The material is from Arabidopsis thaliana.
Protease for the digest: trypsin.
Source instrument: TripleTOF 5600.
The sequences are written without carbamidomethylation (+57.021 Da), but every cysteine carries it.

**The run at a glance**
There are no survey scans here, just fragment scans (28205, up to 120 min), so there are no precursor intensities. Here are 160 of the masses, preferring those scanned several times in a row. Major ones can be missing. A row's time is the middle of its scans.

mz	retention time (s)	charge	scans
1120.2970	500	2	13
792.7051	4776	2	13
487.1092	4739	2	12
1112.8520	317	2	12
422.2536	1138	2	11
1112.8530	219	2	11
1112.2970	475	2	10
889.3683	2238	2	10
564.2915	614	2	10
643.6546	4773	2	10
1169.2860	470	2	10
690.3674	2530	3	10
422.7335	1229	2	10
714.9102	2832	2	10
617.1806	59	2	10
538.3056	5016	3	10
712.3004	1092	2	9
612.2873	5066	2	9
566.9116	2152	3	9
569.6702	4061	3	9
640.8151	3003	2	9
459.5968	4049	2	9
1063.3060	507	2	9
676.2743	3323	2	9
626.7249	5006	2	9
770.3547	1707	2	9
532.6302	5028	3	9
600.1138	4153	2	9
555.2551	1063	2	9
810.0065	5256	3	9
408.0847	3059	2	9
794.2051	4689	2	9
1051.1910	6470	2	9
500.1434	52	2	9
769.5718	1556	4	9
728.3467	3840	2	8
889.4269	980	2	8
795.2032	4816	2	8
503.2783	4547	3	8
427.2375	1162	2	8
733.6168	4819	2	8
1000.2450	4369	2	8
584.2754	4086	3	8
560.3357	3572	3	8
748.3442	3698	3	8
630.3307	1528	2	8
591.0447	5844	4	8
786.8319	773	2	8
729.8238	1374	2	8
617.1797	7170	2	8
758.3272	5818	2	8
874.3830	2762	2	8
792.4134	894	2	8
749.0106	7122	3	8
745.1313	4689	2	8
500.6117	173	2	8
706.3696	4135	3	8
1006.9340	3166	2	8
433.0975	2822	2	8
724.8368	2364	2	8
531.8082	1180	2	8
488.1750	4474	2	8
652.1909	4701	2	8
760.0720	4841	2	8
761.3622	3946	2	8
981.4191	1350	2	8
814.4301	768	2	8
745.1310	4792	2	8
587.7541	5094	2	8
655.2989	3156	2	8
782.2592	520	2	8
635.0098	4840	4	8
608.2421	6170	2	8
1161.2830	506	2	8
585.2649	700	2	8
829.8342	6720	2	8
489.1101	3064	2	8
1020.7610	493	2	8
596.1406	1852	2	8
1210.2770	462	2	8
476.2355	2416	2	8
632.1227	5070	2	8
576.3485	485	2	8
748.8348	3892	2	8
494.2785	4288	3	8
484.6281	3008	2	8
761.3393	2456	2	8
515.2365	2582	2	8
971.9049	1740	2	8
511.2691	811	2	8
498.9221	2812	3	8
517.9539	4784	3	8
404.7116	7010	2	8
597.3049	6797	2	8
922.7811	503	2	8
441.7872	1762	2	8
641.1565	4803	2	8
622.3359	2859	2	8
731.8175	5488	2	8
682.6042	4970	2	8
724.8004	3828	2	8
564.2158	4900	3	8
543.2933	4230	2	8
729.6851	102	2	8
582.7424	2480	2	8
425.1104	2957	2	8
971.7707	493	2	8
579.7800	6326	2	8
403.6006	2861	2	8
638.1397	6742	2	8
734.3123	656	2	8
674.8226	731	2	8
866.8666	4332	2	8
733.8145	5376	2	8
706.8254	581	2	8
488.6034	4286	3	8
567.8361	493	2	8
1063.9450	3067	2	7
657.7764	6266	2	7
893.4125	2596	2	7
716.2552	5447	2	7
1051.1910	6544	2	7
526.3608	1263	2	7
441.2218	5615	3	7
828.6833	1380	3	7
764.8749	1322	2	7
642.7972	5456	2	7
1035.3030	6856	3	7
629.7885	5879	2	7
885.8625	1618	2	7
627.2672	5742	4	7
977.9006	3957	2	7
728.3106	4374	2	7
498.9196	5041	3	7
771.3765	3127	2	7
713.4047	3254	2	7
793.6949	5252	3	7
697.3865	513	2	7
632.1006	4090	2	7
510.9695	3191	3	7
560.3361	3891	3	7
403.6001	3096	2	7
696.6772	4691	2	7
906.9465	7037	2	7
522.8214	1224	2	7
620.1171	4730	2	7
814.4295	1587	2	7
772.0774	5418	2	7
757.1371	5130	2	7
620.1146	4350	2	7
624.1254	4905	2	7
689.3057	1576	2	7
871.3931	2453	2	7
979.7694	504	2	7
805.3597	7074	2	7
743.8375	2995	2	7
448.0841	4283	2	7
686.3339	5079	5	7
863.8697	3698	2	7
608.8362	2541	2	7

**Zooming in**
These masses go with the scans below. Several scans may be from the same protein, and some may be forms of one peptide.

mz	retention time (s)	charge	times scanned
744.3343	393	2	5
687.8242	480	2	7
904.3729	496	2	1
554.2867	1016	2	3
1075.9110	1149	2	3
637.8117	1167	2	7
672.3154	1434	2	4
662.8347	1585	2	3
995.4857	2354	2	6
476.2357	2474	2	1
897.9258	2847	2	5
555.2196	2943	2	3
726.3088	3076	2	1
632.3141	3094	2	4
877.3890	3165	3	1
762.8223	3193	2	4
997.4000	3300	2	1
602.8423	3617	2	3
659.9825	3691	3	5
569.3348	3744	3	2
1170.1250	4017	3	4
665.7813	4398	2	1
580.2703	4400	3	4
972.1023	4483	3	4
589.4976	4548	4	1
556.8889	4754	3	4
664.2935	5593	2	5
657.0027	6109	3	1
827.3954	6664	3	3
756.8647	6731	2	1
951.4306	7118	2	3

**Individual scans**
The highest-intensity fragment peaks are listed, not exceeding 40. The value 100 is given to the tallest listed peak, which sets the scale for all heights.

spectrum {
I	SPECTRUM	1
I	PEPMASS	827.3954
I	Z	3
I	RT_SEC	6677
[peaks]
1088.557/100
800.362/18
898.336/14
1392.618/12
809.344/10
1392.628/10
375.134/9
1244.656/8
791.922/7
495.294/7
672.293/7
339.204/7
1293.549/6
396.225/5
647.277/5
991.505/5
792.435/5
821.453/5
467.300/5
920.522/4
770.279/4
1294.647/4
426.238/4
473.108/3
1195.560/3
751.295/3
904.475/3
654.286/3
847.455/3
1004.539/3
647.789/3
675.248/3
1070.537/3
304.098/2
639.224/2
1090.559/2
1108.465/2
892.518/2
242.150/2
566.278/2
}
Fragment assignments: 847.455 (y8); 904.475 (y9 +G); 991.505 (y10 +S); 1088.557 (y11 +P); 1244.656 (y13 +GV); 791.922 (y16^2+ +PLQ); 1004.539 (y20^2+); 473.108 (b4); 770.279 (b7 +PSL); 898.336 (b8 +Q); 1108.465 (b10 +PL); 1293.549 (b12 +QG); 1392.618 (b13 +V); 1070.537 (y11-H2O); 304.098 (b3-H3PO4); 375.134 (b4-H3PO4); 672.293 (b7-H3PO4); 800.362 (b8-H3PO4); 1195.560 (b12-H3PO4); 1294.647 (b13-H3PO4); 242.150 (internal LQ); 339.204 (internal LQP); 396.225 (internal PLQG); 426.238 (internal PSLQ); 495.294 (internal PLQGV)
Best hit: S(ph)M(ox)SAPSLQPLQGVPSGGLQSSEVK
Confidence: likely, 65%
Close rivals: SM(ox)S(ph)APSLQPLQGVPSGGLQSSEVK [unlikely, 25%]
Protein: NIG (AXX17_At4g15140, A0A178V2M7)

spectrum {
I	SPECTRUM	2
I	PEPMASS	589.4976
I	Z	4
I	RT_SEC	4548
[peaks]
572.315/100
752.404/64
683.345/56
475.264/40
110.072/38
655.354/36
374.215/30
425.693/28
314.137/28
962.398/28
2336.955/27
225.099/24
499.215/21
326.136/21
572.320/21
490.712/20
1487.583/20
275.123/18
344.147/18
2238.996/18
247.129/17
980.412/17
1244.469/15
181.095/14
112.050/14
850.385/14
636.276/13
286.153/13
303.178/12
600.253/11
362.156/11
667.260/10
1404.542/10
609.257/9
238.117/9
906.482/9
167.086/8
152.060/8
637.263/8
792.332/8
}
Fragment assignments: 303.178 (y3 +GAR); 374.215 (y4 +A); 475.264 (y5 +T); 572.315 (y6 +P); 850.385 (y8 +PT(ph)); 425.693 (y8^2+); 225.099 (b2 +HS); 362.156 (b3 +H); 499.215 (b4 +H); 636.276 (b5 +H); 667.260 (b12^2+); 1404.542 (b13 +A); 286.153 (y3-NH3); 655.354 (y7-H3PO4); 752.404 (y8-H3PO4); 344.147 (b3-H2O); 792.332 (b7-H2O); 980.412 (b9-H3PO4); 490.712 (b9-H3PO4^2+); 1244.469 (b11-H2O); 1487.583 (b14-H2O); 247.129 (internal HH-CO); 275.123 (internal HH); 110.072 (immonium H)
Best hit: HSHHHSSST(ph)PSAATPT(ph)PTAGAR
Confidence: possible, 40%
Close rivals: HSHHHSSS(ph)TPSAATPT(ph)PTAGAR [unlikely, 25%]; HSHHHSS(ph)STPSAATPT(ph)PTAGAR [unlikely, 20%]; HSHHHS(ph)SSTPSAATPT(ph)PTAGAR [unlikely, 15%]
Protein: Universal stress protein PHOS34 (PHOS34, Q8L4N1)

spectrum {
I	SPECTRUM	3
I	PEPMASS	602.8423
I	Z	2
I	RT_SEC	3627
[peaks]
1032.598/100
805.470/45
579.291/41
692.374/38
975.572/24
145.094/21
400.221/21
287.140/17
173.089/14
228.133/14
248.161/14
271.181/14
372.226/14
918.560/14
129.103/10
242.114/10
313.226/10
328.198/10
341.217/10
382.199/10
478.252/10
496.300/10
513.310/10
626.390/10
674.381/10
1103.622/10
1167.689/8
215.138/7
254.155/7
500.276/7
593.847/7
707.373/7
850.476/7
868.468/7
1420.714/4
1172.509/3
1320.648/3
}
Fragment assignments: 248.161 (y2 +TK); 478.252 (y4 +ET); 579.291 (y5 +T); 692.374 (y6 +L); 805.470 (y7 +L); 918.560 (y8 +L); 975.572 (y9 +G); 1032.598 (y10 +G); 1103.622 (y11 +A); 173.089 (b2 +TA); 287.140 (b4 +GG); 400.221 (b5 +L); 513.310 (b6 +L); 626.390 (b7 +L); 129.103 (y1-H2O); 674.381 (y6-H2O); 372.226 (a5); 593.847 (p-H2O^2+); 215.138 (internal LT); 341.217 (internal GGLL)
Best hit: TAGGLLLTETTK
Confidence: confident, 99%
Protein: 20 kDa chaperonin, chloroplastic (CPN20, O65282)

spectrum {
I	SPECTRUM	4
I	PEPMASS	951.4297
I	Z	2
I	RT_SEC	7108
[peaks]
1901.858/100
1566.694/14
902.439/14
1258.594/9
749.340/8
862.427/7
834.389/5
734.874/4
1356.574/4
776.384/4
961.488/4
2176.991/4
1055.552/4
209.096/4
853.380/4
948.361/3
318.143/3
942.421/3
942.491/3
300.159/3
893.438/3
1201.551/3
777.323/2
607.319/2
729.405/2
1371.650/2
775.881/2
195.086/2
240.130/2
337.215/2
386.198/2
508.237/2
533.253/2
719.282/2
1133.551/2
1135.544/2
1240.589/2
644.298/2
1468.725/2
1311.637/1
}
Fragment assignments: 533.253 (y4); 749.340 (y6 +SE); 862.427 (y7 +L); 961.488 (y8 +V); 1356.574 (y12); 1566.694 (y14 +PL); 834.389 (y15^2+ +T); 386.198 (y3-H2O); 644.298 (y5-H2O); 1201.551 (y11-H3PO4); 1258.594 (y12-H3PO4); 1371.650 (y13-H3PO4); 1468.725 (y14-H3PO4); 734.874 (y14-H3PO4^2+); 318.143 (b3-H2O); 1055.552 (b11-H3PO4); 902.439 (p-H3PO4^2+); 942.421 (p-H2O^2+); 1901.858 (p)
Best hit: FSTPLGS(ph)GNVLSEEEQK
Confidence: confident, 99%
Protein: BTB/POZ domain-containing protein At1g30440 (At1g30440, Q9S9Q9)

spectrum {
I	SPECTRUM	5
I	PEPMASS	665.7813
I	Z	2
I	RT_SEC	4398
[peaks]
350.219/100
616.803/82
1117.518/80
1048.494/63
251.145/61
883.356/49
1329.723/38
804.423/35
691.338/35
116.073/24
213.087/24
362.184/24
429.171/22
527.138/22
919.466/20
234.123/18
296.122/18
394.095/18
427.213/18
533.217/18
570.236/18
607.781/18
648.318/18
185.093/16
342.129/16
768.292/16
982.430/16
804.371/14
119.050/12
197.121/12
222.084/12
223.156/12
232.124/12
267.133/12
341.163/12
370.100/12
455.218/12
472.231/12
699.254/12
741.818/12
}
Fragment assignments: 116.073 (y1 +P); 527.138 (y4 +DES(ph)); 350.219 (b3 +LHV); 691.338 (b6 +PDE); 804.423 (b7 +I); 919.466 (b8 +D); 1048.494 (b9 +E); 185.093 (y2-H3PO4); 394.095 (y3-H2O); 883.356 (y8-H3PO4); 982.430 (y9-H3PO4); 1117.518 (b10-H3PO4); 223.156 (a2); 616.803 (p-H3PO4^2+); 213.087 (internal PD); 342.129 (internal PDE)
Best hit: LHVPDEIDES(ph)P
Confidence: confident, 99%
Protein: Cell division cycle protein 27 homolog B (CDC27B, Q8LGU6)

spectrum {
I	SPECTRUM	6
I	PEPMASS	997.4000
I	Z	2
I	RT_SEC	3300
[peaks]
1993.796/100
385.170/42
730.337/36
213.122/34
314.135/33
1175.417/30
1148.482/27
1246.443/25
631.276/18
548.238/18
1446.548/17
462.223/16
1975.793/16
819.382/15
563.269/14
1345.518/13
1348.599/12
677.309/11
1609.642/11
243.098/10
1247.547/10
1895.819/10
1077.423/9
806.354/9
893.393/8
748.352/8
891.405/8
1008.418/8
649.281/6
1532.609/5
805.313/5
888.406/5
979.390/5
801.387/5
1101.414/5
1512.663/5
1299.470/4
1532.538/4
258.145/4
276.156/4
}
Fragment assignments: 276.156 (y2 +EK); 462.223 (y4 +GE); 563.269 (y5 +T); 677.309 (y6 +N); 806.354 (y7 +E); 893.393 (y8 +S); 1008.418 (y9 +D); 1175.417 (y10 +S(ph)); 1246.443 (y11 +A); 1345.518 (y12 +V); 1446.548 (y13 +T); 1609.642 (y14 +Y); 805.313 (y14^2+); 243.098 (b2 +(ac)-AE); 314.135 (b3 +A); 385.170 (b4 +A); 548.238 (b5 +Y); 649.281 (b6 +T); 748.352 (b7 +V); 819.382 (b8 +A); 1101.414 (b10 +S(ph)D); 1532.609 (b14); 258.145 (y2-H2O); 1077.423 (y10-H3PO4); 1148.482 (y11-H3PO4); 1247.547 (y12-H3PO4); 1348.599 (y13-H3PO4); 631.276 (b6-H2O); 730.337 (b7-H2O); 801.387 (b8-H2O); 888.406 (b9-H3PO4); 1299.470 (b12-H2O); 1993.796 (p)
Best hit: (ac)-AEAAYTVAS(ph)DSENTGEEK
Confidence: confident, 99%
Protein: Heat shock 70 kDa protein 8 (HSP70-8, Q9SKY8)

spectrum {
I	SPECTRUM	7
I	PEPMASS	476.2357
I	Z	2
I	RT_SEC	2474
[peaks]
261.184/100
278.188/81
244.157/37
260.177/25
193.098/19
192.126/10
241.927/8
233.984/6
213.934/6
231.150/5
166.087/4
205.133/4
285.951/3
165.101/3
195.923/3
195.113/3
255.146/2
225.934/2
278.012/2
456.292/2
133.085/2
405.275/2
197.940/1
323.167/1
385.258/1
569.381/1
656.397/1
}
Fragment assignments: 385.258 (y3 +LPR); 456.292 (y4 +A); 569.381 (y5 +L); 656.397 (y6 +S); 255.146 (y2-NH3)
Best hit: T(ph)NSLALPR
Confidence: likely, 80%
Close rivals: TNS(ph)LALPR [unlikely, 10%]
Protein: Protein PLASTID MOVEMENT IMPAIRED 1 (PMI1, Q9C8E6)

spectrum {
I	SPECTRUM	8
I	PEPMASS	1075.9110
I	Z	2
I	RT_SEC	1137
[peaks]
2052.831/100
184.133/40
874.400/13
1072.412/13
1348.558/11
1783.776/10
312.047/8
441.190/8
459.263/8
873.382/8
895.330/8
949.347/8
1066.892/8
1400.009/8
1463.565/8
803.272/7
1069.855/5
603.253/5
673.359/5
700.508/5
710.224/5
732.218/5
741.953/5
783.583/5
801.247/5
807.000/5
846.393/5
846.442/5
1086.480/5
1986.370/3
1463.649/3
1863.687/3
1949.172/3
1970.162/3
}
Fragment assignments: 459.263 (y5); 846.393 (y8 +EEE); 1348.558 (y12); 1463.565 (y13 +D); 803.272 (b6); 1086.480 (y10-H2O); 949.347 (b8-H3PO4); 1066.892 (p-H2O^2+)
Best hit: S(ph)NRYSDEDEEEEEVAGGR
Confidence: possible, 55%
Close rivals: SNRYS(ph)DEDEEEEEVAGGR [unlikely, 35%]
Protein: Protein LEO1 homolog (VIP4, Q9FNQ0)

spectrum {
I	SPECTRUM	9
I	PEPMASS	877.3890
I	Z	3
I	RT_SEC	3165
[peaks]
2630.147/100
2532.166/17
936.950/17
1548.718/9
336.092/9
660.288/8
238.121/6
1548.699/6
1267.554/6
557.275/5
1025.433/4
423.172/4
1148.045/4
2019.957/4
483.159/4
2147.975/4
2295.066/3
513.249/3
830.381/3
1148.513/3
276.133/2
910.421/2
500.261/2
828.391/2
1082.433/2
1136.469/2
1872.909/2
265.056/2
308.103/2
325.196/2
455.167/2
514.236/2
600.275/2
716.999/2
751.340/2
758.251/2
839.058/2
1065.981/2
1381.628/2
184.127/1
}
Fragment assignments: 500.261 (y4); 557.275 (y5 +G); 910.421 (y8 +ESH); 1025.433 (y9 +D); 1267.554 (y11 +NQ); 1548.718 (y14 +PAL); 1872.909 (y17 +PVQ); 936.950 (y17^2+); 2019.957 (y18 +M(ox)); 2147.975 (y19 +Q); 2295.066 (y20 +F); 1148.045 (y20^2+); 265.056 (b2 +S(ph)P); 336.092 (b3 +A); 483.159 (b4 +F); 758.251 (b6 +QM(ox)); 1082.433 (b9 +PVQ); 1136.469 (y10-NH3); 830.381 (y15-NH3^2+); 1065.981 (y19-NH3^2+); 238.121 (b3-H3PO4); 513.249 (b5-H3PO4); 660.288 (b6-H3PO4); 308.103 (a3); 455.167 (a4); 2630.147 (p); 276.133 (internal FQ); 423.172 (internal FQM(ox))
Best hit: S(ph)PAFQM(ox)PVQPALNQDESHGPNNR
Confidence: confident, 99%
Protein: KRR-R motif-containing protein 1 (AT9943_LOCUS18663, A0A7G2F802)

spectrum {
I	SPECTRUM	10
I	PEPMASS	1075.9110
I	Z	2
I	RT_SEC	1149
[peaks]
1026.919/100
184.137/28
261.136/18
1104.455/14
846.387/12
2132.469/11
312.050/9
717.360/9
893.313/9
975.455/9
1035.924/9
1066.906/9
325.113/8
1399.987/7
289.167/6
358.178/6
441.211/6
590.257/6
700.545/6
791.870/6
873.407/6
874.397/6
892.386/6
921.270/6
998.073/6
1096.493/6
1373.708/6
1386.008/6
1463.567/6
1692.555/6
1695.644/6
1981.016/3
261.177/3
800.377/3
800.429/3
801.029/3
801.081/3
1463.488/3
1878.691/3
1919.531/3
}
Fragment assignments: 289.167 (y3 +GGR); 717.360 (y7); 846.387 (y8 +E); 975.455 (y9 +E); 1463.567 (y13); 358.178 (b3 +SNR); 1692.555 (b13); 1695.644 (y15-H3PO4); 590.257 (b5-H3PO4); 1878.691 (b17-H3PO4); 1026.919 (p-H3PO4^2+); 1066.906 (p-H2O^2+)
Best hit: SNRYS(ph)DEDEEEEEVAGGR
Confidence: probable, 85%
Protein: Protein LEO1 homolog (VIP4, Q9FNQ0)

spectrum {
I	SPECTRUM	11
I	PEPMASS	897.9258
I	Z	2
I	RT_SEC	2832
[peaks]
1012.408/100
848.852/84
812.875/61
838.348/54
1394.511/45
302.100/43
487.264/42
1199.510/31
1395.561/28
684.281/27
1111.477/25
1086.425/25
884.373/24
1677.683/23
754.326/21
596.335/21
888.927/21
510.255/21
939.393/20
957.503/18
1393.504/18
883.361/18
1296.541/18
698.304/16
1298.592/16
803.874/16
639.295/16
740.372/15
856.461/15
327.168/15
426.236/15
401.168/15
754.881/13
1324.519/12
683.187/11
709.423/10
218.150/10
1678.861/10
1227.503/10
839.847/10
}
Fragment assignments: 487.264 (y4); 838.348 (y7 +PSS(ph)); 939.393 (y8 +T); 1086.425 (y9 +M(ox)); 1199.510 (y10 +L); 1298.592 (y11 +V); 812.875 (y14^2+ +PTQ); 596.335 (b6); 709.423 (b7 +L); 856.461 (b8 +M(ox)); 957.503 (b9 +T); 740.372 (y7-H3PO4); 803.874 (y14-H2O^2+); 888.927 (p-H2O^2+); 327.168 (internal PTQ); 426.236 (internal PTQV)
Best hit: VAPTQVLM(ox)TPSS(ph)PQSR
Confidence: likely, 75%
Close rivals: VAPTQVLM(ox)TPS(ph)SPQSR [unlikely, 10%]
Protein: AT-hook motif nuclear-localized protein 10 (AHL10, O22812)

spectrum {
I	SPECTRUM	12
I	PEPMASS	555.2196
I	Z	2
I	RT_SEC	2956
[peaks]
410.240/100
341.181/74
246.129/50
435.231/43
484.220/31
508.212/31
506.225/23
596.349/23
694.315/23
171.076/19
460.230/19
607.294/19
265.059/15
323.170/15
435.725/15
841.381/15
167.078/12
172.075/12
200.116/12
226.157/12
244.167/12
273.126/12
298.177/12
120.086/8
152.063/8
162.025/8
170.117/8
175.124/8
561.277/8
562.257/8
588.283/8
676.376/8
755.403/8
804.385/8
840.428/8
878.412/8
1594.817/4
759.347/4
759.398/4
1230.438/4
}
Fragment assignments: 244.167 (y2 +PK); 508.212 (y4 +PS(ph)); 607.294 (y5 +V); 694.315 (y6 +S); 841.381 (y7 +F); 410.240 (y4-H3PO4); 596.349 (y6-H3PO4); 171.076 (b2-H3PO4); 506.225 (p-H3PO4^2+)
Best hit: T(ph)SFSVPS(ph)PK
Confidence: possible, 60%
Close rivals: TS(ph)FSVPS(ph)PK [possible, 40%]
Protein: Protein PLASTID MOVEMENT IMPAIRED 1 (PMI1, Q9C8E6)

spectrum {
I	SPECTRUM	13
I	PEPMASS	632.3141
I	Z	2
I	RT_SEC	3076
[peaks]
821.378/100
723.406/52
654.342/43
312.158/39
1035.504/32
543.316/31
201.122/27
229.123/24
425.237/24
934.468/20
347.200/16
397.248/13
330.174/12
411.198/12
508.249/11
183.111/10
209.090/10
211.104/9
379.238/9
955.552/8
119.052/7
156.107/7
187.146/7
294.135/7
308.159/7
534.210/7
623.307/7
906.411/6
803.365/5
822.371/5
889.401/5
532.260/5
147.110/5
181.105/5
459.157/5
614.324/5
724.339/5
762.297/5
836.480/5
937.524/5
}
Fragment assignments: 147.110 (y1 +K); 543.316 (y5); 724.339 (y6 +T(ph)); 821.378 (y7 +P); 411.198 (y7^2+); 934.468 (y8 +I); 1035.504 (y9 +T); 229.123 (b2 +EV); 723.406 (y7-H3PO4); 803.365 (y7-H2O); 836.480 (y8-H3PO4); 937.524 (y9-H3PO4); 211.104 (b2-H2O); 312.158 (b3-H2O); 425.237 (b4-H2O); 201.122 (a2); 623.307 (p-H2O^2+)
Best hit: EVTIPT(ph)PVAEK
Confidence: confident, 99%
Protein: Patellin-1 (PATL1, Q56WK6)

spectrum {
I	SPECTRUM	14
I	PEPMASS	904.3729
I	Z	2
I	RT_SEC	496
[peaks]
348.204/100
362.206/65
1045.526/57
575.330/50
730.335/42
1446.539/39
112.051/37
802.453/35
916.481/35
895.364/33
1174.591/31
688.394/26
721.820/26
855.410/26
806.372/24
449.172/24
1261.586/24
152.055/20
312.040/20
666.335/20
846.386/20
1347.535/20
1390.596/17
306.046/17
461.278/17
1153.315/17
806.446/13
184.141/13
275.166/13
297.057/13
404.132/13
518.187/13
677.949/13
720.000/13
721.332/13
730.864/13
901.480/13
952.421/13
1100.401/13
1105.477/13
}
Fragment assignments: 362.206 (y3 +SQK); 461.278 (y4 +V); 688.394 (y6 +LN); 802.453 (y7 +N); 916.481 (y8 +N); 1045.526 (y9 +E); 1174.591 (y10 +E); 1261.586 (y11 +S); 1446.539 (b12); 730.335 (y13-H3PO4^2+); 449.172 (b4-H3PO4); 895.364 (p-H2O^2+)
Best hit: YSS(ph)ESEENNLNVSQK
Confidence: likely, 80%
Close rivals: YS(ph)SESEENNLNVSQK [unlikely, 10%]; YSSES(ph)EENNLNVSQK [unlikely, 5%]
Protein: Auxin transport protein BIG (BIG, Q9SRU2)

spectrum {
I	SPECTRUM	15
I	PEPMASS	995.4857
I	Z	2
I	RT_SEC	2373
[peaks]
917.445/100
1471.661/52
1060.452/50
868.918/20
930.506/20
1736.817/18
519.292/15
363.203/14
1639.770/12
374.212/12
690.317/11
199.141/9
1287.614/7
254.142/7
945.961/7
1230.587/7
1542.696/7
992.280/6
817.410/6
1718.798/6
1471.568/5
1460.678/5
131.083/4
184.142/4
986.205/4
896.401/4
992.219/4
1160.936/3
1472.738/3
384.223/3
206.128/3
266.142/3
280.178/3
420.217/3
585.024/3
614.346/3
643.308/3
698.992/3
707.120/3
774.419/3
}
Fragment assignments: 374.212 (y3 +QAR); 690.317 (y6 +NSD); 1060.452 (y10); 1230.587 (y12 +GL); 1287.614 (y13 +G); 1471.661 (y15 +PS); 1542.696 (y16 +A); 1639.770 (y17 +P); 1736.817 (y18 +P); 868.918 (y18^2+); 917.445 (y19^2+ +P); 945.961 (y20^2+ +G); 519.292 (b6); 817.410 (b10); 930.506 (b11 +L); 1718.798 (y18-H2O); 363.203 (internal PPPA)
Best hit: VGPPPAPSGGLPGTDNSDQAR
Confidence: confident, 99%
Protein: 16 kDa subunit of oxygen evolving system of photosystem II (At4g21280, A0A178UY46)

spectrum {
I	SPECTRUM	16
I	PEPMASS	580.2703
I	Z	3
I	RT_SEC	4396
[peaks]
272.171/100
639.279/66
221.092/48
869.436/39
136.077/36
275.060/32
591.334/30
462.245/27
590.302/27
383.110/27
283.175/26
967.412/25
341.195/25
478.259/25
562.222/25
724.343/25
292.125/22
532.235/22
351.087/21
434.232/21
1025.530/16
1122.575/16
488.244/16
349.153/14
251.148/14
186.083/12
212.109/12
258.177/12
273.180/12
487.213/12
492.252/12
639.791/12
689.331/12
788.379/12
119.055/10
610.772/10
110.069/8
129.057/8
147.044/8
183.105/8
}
Fragment assignments: 272.171 (y2 +PR); 967.412 (y7); 610.772 (y10^2+ +PGV); 639.279 (y11^2+ +G); 724.343 (y13^2+ +GI); 788.379 (y15^2+ +GA); 221.092 (b2 +YG); 292.125 (b3 +A); 349.153 (b4 +G); 341.195 (y3-H3PO4); 478.259 (y4-H3PO4); 591.334 (y5-H3PO4); 869.436 (y7-H3PO4); 1025.530 (y9-H3PO4); 1122.575 (y10-H3PO4); 590.302 (y11-H3PO4^2+); 251.148 (internal IH); 110.069 (immonium H); 136.077 (immonium Y)
Best hit: YGAGIGPGVYDIHS(ph)PR
Confidence: confident, 99%
Protein: 5-methyltetrahydropteroyltriglutamate--homocysteine methyltransferase 1 (MS1, O50008) (or a close relative)

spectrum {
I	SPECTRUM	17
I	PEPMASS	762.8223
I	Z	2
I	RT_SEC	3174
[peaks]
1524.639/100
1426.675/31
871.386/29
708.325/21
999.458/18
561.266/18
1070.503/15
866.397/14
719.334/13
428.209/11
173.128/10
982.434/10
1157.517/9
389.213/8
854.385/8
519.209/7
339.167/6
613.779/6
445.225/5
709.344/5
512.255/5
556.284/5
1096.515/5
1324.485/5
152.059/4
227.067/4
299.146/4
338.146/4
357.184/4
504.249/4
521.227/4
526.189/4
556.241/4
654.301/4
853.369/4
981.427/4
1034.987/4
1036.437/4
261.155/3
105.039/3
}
Fragment assignments: 261.155 (y2 +NK); 389.213 (y3 +Q); 504.249 (y4 +D); 561.266 (y5 +G); 708.325 (y6 +F); 871.386 (y7 +Y); 999.458 (y8 +Q); 1070.503 (y9 +A); 1157.517 (y10 +S); 526.189 (b5); 853.369 (y7-H2O); 981.427 (y8-H2O); 982.434 (y8-NH3); 613.779 (y11-H3PO4^2+); 357.184 (b4-H3PO4); 428.209 (b5-H3PO4); 719.334 (b7-H3PO4); 866.397 (b8-H3PO4); 173.128 (a2); 1524.639 (p)
Best hit: SIS(ph)SAQYFGDQNK
Confidence: possible, 60%
Close rivals: S(ph)ISSAQYFGDQNK [unlikely, 35%]
Protein: Probable ADP-ribosylation factor GTPase-activating protein AGD8 (AGD8, Q8H100)

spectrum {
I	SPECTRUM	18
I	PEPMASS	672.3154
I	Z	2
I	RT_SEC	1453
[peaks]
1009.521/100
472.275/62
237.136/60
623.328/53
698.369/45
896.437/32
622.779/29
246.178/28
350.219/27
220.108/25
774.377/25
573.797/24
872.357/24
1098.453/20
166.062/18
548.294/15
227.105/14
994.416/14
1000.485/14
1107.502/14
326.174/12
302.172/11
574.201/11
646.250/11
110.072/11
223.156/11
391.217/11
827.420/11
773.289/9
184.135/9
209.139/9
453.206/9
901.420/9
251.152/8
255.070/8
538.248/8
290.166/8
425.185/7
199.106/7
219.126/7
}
Fragment assignments: 246.178 (y2 +VK); 472.275 (y4 +PE); 698.369 (y6 +PE); 827.420 (y7 +E); 994.416 (y8 +S(ph)); 1107.502 (y9 +I); 622.779 (y10^2+ +H); 237.136 (b2 +VH); 350.219 (b3 +I); 646.250 (b5 +S(ph)E); 872.357 (b7 +PE); 1098.453 (b9 +PE); 896.437 (y8-H3PO4); 1009.521 (y9-H3PO4); 573.797 (y10-H3PO4^2+); 219.126 (b2-H2O); 548.294 (b5-H3PO4); 774.377 (b7-H3PO4); 1000.485 (b9-H3PO4); 209.139 (a2); 623.328 (p-H3PO4^2+); 199.106 (internal EP-CO); 223.156 (internal HI-CO); 227.105 (internal EP); 251.152 (internal HI); 326.174 (internal PEV); 110.072 (immonium H)
Best hit: VHIS(ph)EPEPEVK
Confidence: confident, 99%
Protein: Dehydrin ERD14 (ERD14, P42763)

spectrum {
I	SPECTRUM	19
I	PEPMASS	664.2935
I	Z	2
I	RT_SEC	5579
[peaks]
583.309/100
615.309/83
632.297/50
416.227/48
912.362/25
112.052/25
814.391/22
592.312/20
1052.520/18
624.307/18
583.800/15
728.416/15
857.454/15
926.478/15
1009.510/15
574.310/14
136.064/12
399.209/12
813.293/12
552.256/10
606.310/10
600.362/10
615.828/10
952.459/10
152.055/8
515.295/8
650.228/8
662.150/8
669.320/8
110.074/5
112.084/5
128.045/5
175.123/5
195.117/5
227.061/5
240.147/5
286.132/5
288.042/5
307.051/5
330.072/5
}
Fragment assignments: 416.227 (y4); 515.295 (y5 +V); 728.416 (y7 +NV); 857.454 (y8 +E); 813.293 (b6); 912.362 (b7 +V); 926.478 (y9-H3PO4); 240.147 (b2-CH4SO); 286.132 (b2-H2O); 650.228 (b5-CH4SO); 814.391 (b7-H3PO4); 615.309 (p-H3PO4^2+); 632.297 (p-CH4SO^2+)
Best hit: RM(ox)S(ph)ENVVPSGR
Confidence: confident, 99%
Protein: Phototropin-1 (PHOT1, O48963)

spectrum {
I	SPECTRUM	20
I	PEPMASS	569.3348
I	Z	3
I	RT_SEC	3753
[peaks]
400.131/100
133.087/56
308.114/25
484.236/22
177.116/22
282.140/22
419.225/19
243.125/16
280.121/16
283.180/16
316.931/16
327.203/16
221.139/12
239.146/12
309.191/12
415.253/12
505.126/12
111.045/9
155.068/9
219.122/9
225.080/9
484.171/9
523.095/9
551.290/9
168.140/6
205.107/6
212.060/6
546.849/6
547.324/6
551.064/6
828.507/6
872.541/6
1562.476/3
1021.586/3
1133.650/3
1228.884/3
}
Fragment assignments: no assignments
Best hit: no confident match

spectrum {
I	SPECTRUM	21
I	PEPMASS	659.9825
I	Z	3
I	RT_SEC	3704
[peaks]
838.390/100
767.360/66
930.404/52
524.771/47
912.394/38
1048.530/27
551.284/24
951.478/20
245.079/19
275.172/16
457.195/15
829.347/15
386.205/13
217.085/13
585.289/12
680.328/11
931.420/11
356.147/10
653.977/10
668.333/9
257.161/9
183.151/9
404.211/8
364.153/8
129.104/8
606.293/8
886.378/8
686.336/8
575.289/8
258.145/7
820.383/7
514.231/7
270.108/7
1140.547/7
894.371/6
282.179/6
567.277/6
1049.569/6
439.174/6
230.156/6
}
Fragment assignments: 275.172 (y2 +QK); 404.211 (y3 +E); 551.284 (y4 +F); 680.328 (y5 +E); 767.360 (y6 +S); 838.390 (y7 +A); 951.478 (y8 +I); 1048.530 (y9 +P); 524.771 (y9^2+); 575.289 (y10^2+ +T); 245.079 (b2 +DE); 829.347 (b7); 930.404 (b8 +T); 514.231 (b9^2+ +P); 1140.547 (b10 +I); 606.293 (b11^2+ +A); 129.104 (y1-H2O); 257.161 (y2-H2O); 258.145 (y2-NH3); 386.205 (y3-H2O); 820.383 (y7-H2O); 457.195 (b4-NH3); 912.394 (b8-H2O); 217.085 (a2); 653.977 (p-H2O^3+); 282.179 (internal PIA); 356.147 (internal PEE); 364.153 (internal SEF)
Best hit: DETKPEETPIASEFEQK
Confidence: confident, 99%
Protein: Dehydrin ERD14 (ERD14, P42763)

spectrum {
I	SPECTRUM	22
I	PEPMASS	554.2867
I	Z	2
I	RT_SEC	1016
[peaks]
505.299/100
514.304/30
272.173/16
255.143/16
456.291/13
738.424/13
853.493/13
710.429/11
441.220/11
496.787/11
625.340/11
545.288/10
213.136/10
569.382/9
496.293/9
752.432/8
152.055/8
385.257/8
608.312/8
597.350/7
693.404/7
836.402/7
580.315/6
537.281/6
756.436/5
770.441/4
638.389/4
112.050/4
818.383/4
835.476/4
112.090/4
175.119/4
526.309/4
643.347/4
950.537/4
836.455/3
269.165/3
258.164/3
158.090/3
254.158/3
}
Fragment assignments: 175.119 (y1 +R); 272.173 (y2 +P); 385.257 (y3 +L); 456.291 (y4 +A); 569.382 (y5 +L); 836.402 (b7); 158.090 (y1-NH3); 255.143 (y2-NH3); 638.389 (y6-H3PO4); 752.432 (y7-H3PO4); 853.493 (y8-H3PO4); 441.220 (b4-H3PO4); 625.340 (b6-H3PO4); 738.424 (b7-H3PO4); 818.383 (b7-H2O); 835.476 (b8-H3PO4); 505.299 (p-H3PO4^2+); 545.288 (p-H2O^2+)
Best hit: RTNS(ph)LALPR
Confidence: probable, 85%
Close rivals: RT(ph)NSLALPR [unlikely, 10%]
Protein: Protein PLASTID MOVEMENT IMPAIRED 1 (PMI1, Q9C8E6)

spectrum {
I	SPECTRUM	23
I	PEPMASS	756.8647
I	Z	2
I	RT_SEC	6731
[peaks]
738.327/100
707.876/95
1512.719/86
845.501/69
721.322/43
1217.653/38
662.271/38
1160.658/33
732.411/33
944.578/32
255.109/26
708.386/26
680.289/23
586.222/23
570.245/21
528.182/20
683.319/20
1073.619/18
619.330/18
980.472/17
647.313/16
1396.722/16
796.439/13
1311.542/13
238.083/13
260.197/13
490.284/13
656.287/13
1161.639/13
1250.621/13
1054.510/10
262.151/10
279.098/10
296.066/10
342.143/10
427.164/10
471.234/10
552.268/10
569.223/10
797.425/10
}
Fragment assignments: 260.197 (y2 +IK); 490.284 (y4 +ET); 619.330 (y5 +E); 732.411 (y6 +L); 845.501 (y7 +L); 944.578 (y8 +V); 1073.619 (y9 +E); 1160.658 (y10 +S); 1217.653 (y11 +G); 296.066 (b2 +S(ph)Q); 255.109 (b3-H3PO4); 342.143 (b4-H3PO4); 570.245 (b6-H3PO4); 1054.510 (b10-H3PO4); 707.876 (p-H3PO4^2+); 1512.719 (p)
Best hit: S(ph)QGSEVLLEETIK
Confidence: confident, 99%
Protein: hypothetical protein (AT9943_LOCUS8862, A0A7G2EFB2)

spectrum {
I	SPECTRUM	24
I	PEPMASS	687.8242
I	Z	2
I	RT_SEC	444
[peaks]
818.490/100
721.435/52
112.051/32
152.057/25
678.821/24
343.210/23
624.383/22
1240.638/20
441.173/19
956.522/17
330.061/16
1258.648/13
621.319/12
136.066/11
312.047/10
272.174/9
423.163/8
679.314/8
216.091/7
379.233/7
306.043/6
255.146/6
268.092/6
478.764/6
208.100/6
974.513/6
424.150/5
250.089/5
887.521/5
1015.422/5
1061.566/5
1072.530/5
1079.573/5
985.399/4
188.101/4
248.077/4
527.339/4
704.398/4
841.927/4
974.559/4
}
Fragment assignments: 272.174 (y2 +PR); 343.210 (y3 +A); 527.339 (y5 +AL); 624.383 (y6 +P); 721.435 (y7 +P); 818.490 (y8 +P); 1072.530 (y10 +SS(ph)); 255.146 (y2-NH3); 704.398 (y7-NH3); 887.521 (y9-H3PO4); 974.559 (y10-H3PO4); 1061.566 (y11-H3PO4); 1015.422 (b10-NH3); 188.101 (a2); 678.821 (p-H2O^2+); 679.314 (p-NH3^2+); 379.233 (internal PPAL)
Best hit: QSSSS(ph)PPPALAPR
Confidence: probable, 95%
Close rivals: QSSS(ph)SPPPALAPR [unlikely, 5%]
Protein: Protein IQ-DOMAIN 2 (IQD2, Q93ZH7)

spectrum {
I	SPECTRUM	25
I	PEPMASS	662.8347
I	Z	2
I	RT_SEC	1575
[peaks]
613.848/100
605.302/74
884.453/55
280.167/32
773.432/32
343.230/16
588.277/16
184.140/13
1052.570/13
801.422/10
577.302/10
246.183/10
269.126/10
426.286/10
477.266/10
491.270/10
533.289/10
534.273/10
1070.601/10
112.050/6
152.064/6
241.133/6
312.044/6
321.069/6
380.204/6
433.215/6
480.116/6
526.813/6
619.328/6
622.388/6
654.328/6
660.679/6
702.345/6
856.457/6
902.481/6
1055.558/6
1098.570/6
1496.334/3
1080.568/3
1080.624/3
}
Fragment assignments: 246.183 (y2 +VK); 343.230 (y3 +P); 433.215 (b3 +REF); 534.273 (b4 +T); 605.302 (b5 +A); 702.345 (b6 +P); 801.422 (b7 +V); 622.388 (y6-H3PO4); 1070.601 (y10-H3PO4); 269.126 (b2-NH3); 588.277 (b5-NH3); 884.453 (b8-H3PO4); 491.270 (b9-H3PO4^2+); 1080.568 (b10-H3PO4); 773.432 (a7); 613.848 (p-H3PO4^2+); 654.328 (p-NH3^2+)
Best hit: REFTAPVT(ph)PVK
Confidence: confident, 99%
Protein: Patellin-1 (PATL1, Q56WK6)

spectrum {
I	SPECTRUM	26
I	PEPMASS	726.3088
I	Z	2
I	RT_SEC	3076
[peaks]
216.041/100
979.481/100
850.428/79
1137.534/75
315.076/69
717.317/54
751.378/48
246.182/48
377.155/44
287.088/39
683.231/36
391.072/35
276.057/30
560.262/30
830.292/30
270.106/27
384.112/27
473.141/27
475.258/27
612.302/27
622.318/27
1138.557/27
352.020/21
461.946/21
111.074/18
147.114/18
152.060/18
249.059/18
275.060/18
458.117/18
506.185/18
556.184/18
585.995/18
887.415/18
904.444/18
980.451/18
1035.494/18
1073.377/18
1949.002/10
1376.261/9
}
Fragment assignments: 147.114 (y1 +K); 246.182 (y2 +V); 475.258 (y4 +ND); 622.318 (y5 +F); 850.428 (y7 +VE); 979.481 (y8 +E); 1137.534 (y10 +GT); 315.076 (b2 +Y(ph)A); 473.141 (b4 +GT); 830.292 (b7 +EVE); 560.262 (y10-H2O^2+); 683.231 (b6-H2O); 1073.377 (b9-H2O); 216.041 (a1); 717.317 (p-H2O^2+); 506.185 (internal EFND)
Best hit: Y(ph)AGTEVEFNDVK
Confidence: confident, 99%
Protein: 20 kDa chaperonin, chloroplastic (CPN20, O65282)

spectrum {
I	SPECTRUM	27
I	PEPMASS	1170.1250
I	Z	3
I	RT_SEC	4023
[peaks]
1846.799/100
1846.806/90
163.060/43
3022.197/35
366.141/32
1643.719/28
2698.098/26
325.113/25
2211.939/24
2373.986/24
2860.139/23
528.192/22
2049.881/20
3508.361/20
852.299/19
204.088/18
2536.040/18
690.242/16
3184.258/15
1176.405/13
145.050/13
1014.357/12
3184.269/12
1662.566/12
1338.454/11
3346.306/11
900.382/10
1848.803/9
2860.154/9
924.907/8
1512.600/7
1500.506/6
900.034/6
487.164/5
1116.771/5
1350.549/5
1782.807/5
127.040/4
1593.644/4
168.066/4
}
Fragment assignments: no assignments
Best hit: no reliable match

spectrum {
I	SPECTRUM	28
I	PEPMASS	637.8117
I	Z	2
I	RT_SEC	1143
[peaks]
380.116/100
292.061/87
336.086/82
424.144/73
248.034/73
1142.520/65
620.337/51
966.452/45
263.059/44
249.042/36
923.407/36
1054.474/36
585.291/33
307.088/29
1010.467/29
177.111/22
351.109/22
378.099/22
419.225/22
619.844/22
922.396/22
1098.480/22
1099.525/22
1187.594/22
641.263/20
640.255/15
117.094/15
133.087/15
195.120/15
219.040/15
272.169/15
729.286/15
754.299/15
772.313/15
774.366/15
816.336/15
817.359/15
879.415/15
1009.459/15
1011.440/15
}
Fragment assignments: no assignments
Best hit: unassigned

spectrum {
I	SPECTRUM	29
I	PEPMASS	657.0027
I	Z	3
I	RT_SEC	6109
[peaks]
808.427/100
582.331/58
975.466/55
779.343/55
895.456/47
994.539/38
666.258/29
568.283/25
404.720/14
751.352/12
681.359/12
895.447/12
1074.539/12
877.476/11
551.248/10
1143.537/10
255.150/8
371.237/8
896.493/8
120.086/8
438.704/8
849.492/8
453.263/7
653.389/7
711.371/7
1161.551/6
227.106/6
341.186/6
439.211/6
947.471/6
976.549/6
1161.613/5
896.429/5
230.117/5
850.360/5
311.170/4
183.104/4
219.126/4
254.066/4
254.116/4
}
Fragment assignments: 371.237 (y3 +VPR); 582.331 (y5 +PN); 711.371 (y6 +E); 808.427 (y7 +P); 404.720 (y7^2+); 895.456 (y8 +S); 994.539 (y9 +V); 666.258 (b5); 779.343 (b6 +I); 438.704 (b7^2+ +P); 975.466 (b8 +V); 1074.539 (b9 +V); 1161.551 (b10 +S); 453.263 (b4-H3PO4); 568.283 (b5-H3PO4); 681.359 (b6-H3PO4); 341.186 (b6-H3PO4^2+); 877.476 (b8-H3PO4); 976.549 (b9-H3PO4); 1143.537 (b10-H2O); 947.471 (a8); 311.170 (internal PNV)
Best hit: RNS(ph)LDIPVVSPEPNVPR
Confidence: confident, 99%
Protein: Uncharacterized protein At2g30880 (At2g30880, O80853)

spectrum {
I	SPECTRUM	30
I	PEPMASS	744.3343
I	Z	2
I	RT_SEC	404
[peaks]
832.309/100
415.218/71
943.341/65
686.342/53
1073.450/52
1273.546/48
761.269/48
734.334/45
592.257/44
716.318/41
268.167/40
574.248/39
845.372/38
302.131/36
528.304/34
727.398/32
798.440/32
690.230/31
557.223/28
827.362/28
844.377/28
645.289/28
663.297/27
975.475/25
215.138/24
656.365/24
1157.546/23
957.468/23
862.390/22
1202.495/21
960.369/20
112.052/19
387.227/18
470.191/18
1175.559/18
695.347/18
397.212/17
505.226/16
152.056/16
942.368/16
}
Fragment assignments: 690.230 (y6); 761.269 (y7 +A); 832.309 (y8 +A); 960.369 (y9 +Q); 1073.450 (y10 +L); 1202.495 (y11 +E); 1273.546 (y12 +A); 215.138 (b2 +IT); 415.218 (b4 +AE); 528.304 (b5 +L); 656.365 (b6 +Q); 727.398 (b7 +A); 798.440 (b8 +A); 505.226 (y5-H3PO4); 592.257 (y6-H3PO4); 663.297 (y7-H3PO4); 734.334 (y8-H3PO4); 862.390 (y9-H3PO4); 942.368 (y9-H2O); 943.341 (y9-NH3); 975.475 (y10-H3PO4); 1175.559 (y12-H3PO4); 268.167 (b3-H2O); 397.212 (b4-H2O); 1157.546 (b12-NH3); 387.227 (a4); 695.347 (p-H3PO4^2+)
Best hit: ITAELQAASSSDS(ph)K
Confidence: probable, 85%
Close rivals: ITAELQAASSS(ph)DSK [unlikely, 10%]; ITAELQAASS(ph)SDSK [unlikely, 5%]
Protein: Beta carbonic anhydrase 2, chloroplastic (BCA2, P42737)

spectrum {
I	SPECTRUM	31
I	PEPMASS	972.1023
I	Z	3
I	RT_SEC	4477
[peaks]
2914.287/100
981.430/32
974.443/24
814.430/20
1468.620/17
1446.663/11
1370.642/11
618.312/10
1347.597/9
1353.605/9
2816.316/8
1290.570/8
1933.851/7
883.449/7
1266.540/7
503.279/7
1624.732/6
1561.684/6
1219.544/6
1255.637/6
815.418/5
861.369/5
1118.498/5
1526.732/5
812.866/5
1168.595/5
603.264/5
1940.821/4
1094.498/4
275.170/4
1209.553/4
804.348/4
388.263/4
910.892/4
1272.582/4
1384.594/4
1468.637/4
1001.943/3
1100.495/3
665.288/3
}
Fragment assignments: 275.170 (y2 +QK); 388.263 (y3 +I); 503.279 (y4 +D); 618.312 (y5 +D); 814.430 (y7 +PV); 981.430 (y8 +S(ph)); 1094.498 (y9 +I); 1209.553 (y10 +D); 1266.540 (y11 +G); 1353.605 (y12 +S); 1468.620 (y13 +D); 1624.732 (y15 +GV); 812.866 (y15^2+); 1940.821 (y19); 603.264 (b5); 804.348 (b7 +SN); 861.369 (b8 +G); 974.443 (b9 +I); 1118.498 (b11 +GS); 1219.544 (b12 +T); 1290.570 (b13 +A); 1347.597 (b14 +G); 1446.663 (b15 +V); 1561.684 (b16 +D); 910.892 (b19^2+ +SGD); 1933.851 (b20 +I); 1384.594 (b27^2+); 883.449 (y8-H3PO4); 1168.595 (y11-H3PO4); 1255.637 (y12-H3PO4); 1370.642 (y13-H3PO4); 1526.732 (y15-H3PO4); 1100.495 (b11-H2O); 1272.582 (b13-H2O); 665.288 (b14-H2O^2+); 1001.943 (b21-H3PO4^2+); 2914.287 (p)
Best hit: KEETDSNGIGSTAGVDSGDIS(ph)PVDDIQK
Confidence: confident, 99%
Protein: Protein MODIFIER OF SNC1 11 (MOS11, Q9LZ08)

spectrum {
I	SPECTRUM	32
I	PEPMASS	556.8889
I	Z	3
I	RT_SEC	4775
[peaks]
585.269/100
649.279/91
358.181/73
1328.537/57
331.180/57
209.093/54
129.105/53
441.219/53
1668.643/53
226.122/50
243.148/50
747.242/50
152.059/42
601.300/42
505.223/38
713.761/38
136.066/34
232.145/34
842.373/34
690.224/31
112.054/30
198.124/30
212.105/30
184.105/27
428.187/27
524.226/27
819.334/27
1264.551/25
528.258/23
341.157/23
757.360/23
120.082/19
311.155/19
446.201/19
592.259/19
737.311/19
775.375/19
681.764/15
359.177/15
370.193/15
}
Fragment assignments: 232.145 (y2 +GR); 690.224 (y6); 747.242 (y7 +G); 713.761 (y14^2+); 243.148 (b2 +NK); 601.300 (b6); 775.375 (b8 +SS); 358.181 (y4-H3PO4); 505.223 (y5-H3PO4); 592.259 (y6-H3PO4); 649.279 (y7-H3PO4); 1328.537 (y14-H3PO4); 681.764 (y14-CH4SO^2+); 226.122 (b2-NH3); 757.360 (b8-H2O); 524.226 (p-H3PO4^3+); 1668.643 (p); 212.105 (internal PGG); 446.201 (internal PGGFS); 120.082 (immonium F)
Best hit: NKPGGFSSM(ox)GSM(ox)GS(ph)GR
Confidence: confident, 99%
Protein: Coatomer subunit delta (At5g05010, Q93Y22)

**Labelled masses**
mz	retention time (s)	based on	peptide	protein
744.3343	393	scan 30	ITAELQAASSSDS(ph)K (site uncertain)	BCA2
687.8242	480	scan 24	QSSSS(ph)PPPALAPR (site uncertain)	IQD2
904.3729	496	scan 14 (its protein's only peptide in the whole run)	YSS(ph)ESEENNLNVSQK (site uncertain)	BIG (rests on one peptide)
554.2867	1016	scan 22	RTNS(ph)LALPR (site uncertain)	PMI1
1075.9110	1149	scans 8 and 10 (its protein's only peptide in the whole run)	SNRYS(ph)DEDEEEEEVAGGR	VIP4 (rests on one peptide)
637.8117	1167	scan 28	unknown	-
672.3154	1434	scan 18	VHIS(ph)EPEPEVK	ERD14
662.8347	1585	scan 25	REFTAPVT(ph)PVK	PATL1
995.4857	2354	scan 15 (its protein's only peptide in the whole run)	VGPPPAPSGGLPGTDNSDQAR	16 kDa subunit of oxygen evolving system of photosystem II (A0A178UY46) (rests on one peptide)
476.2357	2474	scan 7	T(ph)NSLALPR (site uncertain)	PMI1
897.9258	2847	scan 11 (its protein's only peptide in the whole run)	VAPTQVLM(ox)TPSS(ph)PQSR (site uncertain)	AHL10 (rests on one peptide)
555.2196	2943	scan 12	T(ph)SFSVPS(ph)PK (site uncertain)	PMI1
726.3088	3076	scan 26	Y(ph)AGTEVEFNDVK	CPN20
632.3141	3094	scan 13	EVTIPT(ph)PVAEK	PATL1
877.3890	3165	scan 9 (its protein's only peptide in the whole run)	S(ph)PAFQM(ox)PVQPALNQDESHGPNNR	KRR-R motif-containing protein 1 (A0A7G2F802) (rests on one peptide)
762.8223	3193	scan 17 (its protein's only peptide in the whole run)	SIS(ph)SAQYFGDQNK (site uncertain)	AGD8 (rests on one peptide)
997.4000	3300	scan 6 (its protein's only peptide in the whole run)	(ac)-AEAAYTVAS(ph)DSENTGEEK	HSP70-8 (rests on one peptide)
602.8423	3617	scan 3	TAGGLLLTETTK	CPN20
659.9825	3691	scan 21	DETKPEETPIASEFEQK	ERD14
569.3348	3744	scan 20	unknown	-
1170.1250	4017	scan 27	unknown	-
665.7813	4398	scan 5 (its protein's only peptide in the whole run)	LHVPDEIDES(ph)P	CDC27B (rests on one peptide)
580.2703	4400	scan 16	YGAGIGPGVYDIHS(ph)PR	MS1 (or a close relative)
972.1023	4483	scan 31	KEETDSNGIGSTAGVDSGDIS(ph)PVDDIQK	MOS11
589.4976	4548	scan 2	HSHHHSSST(ph)PSAATPT(ph)PTAGAR (site uncertain)	PHOS34
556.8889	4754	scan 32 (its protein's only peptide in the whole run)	NKPGGFSSM(ox)GSM(ox)GS(ph)GR	At5g05010 (rests on one peptide)
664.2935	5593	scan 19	RM(ox)S(ph)ENVVPSGR	PHOT1
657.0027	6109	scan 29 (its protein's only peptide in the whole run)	RNS(ph)LDIPVVSPEPNVPR	Uncharacterized protein At2g30880 (O80853) (rests on one peptide)
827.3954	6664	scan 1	S(ph)M(ox)SAPSLQPLQGVPSGGLQSSEVK (site uncertain)	NIG (A0A178V2M7)
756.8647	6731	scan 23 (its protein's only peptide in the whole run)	S(ph)QGSEVLLEETIK	hypothetical protein (A0A7G2EFB2) (rests on one peptide)
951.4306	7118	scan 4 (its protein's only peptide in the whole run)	FSTPLGS(ph)GNVLSEEEQK	At1g30440 (rests on one peptide)

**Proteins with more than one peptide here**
- Scans 3 and 26: 2 peptides of 20 kDa chaperonin, chloroplastic (CPN20, O65282). These scans cover residues 128-139 and 178-189 of its 253 residues.
- Scans 7, 12 and 22: 3 peptides of Protein PLASTID MOVEMENT IMPAIRED 1 (PMI1, Q9C8E6). These scans cover residues 38-46 and 322-330 of its 843 residues.
- Scans 13 and 25: 2 peptides of Patellin-1 (PATL1, Q56WK6). These scans cover residues 27-37 and 111-121 of its 573 residues.
- Scans 18 and 21: 2 peptides of Dehydrin ERD14 (ERD14, P42763). These scans cover residues 39-66 of its 185 residues.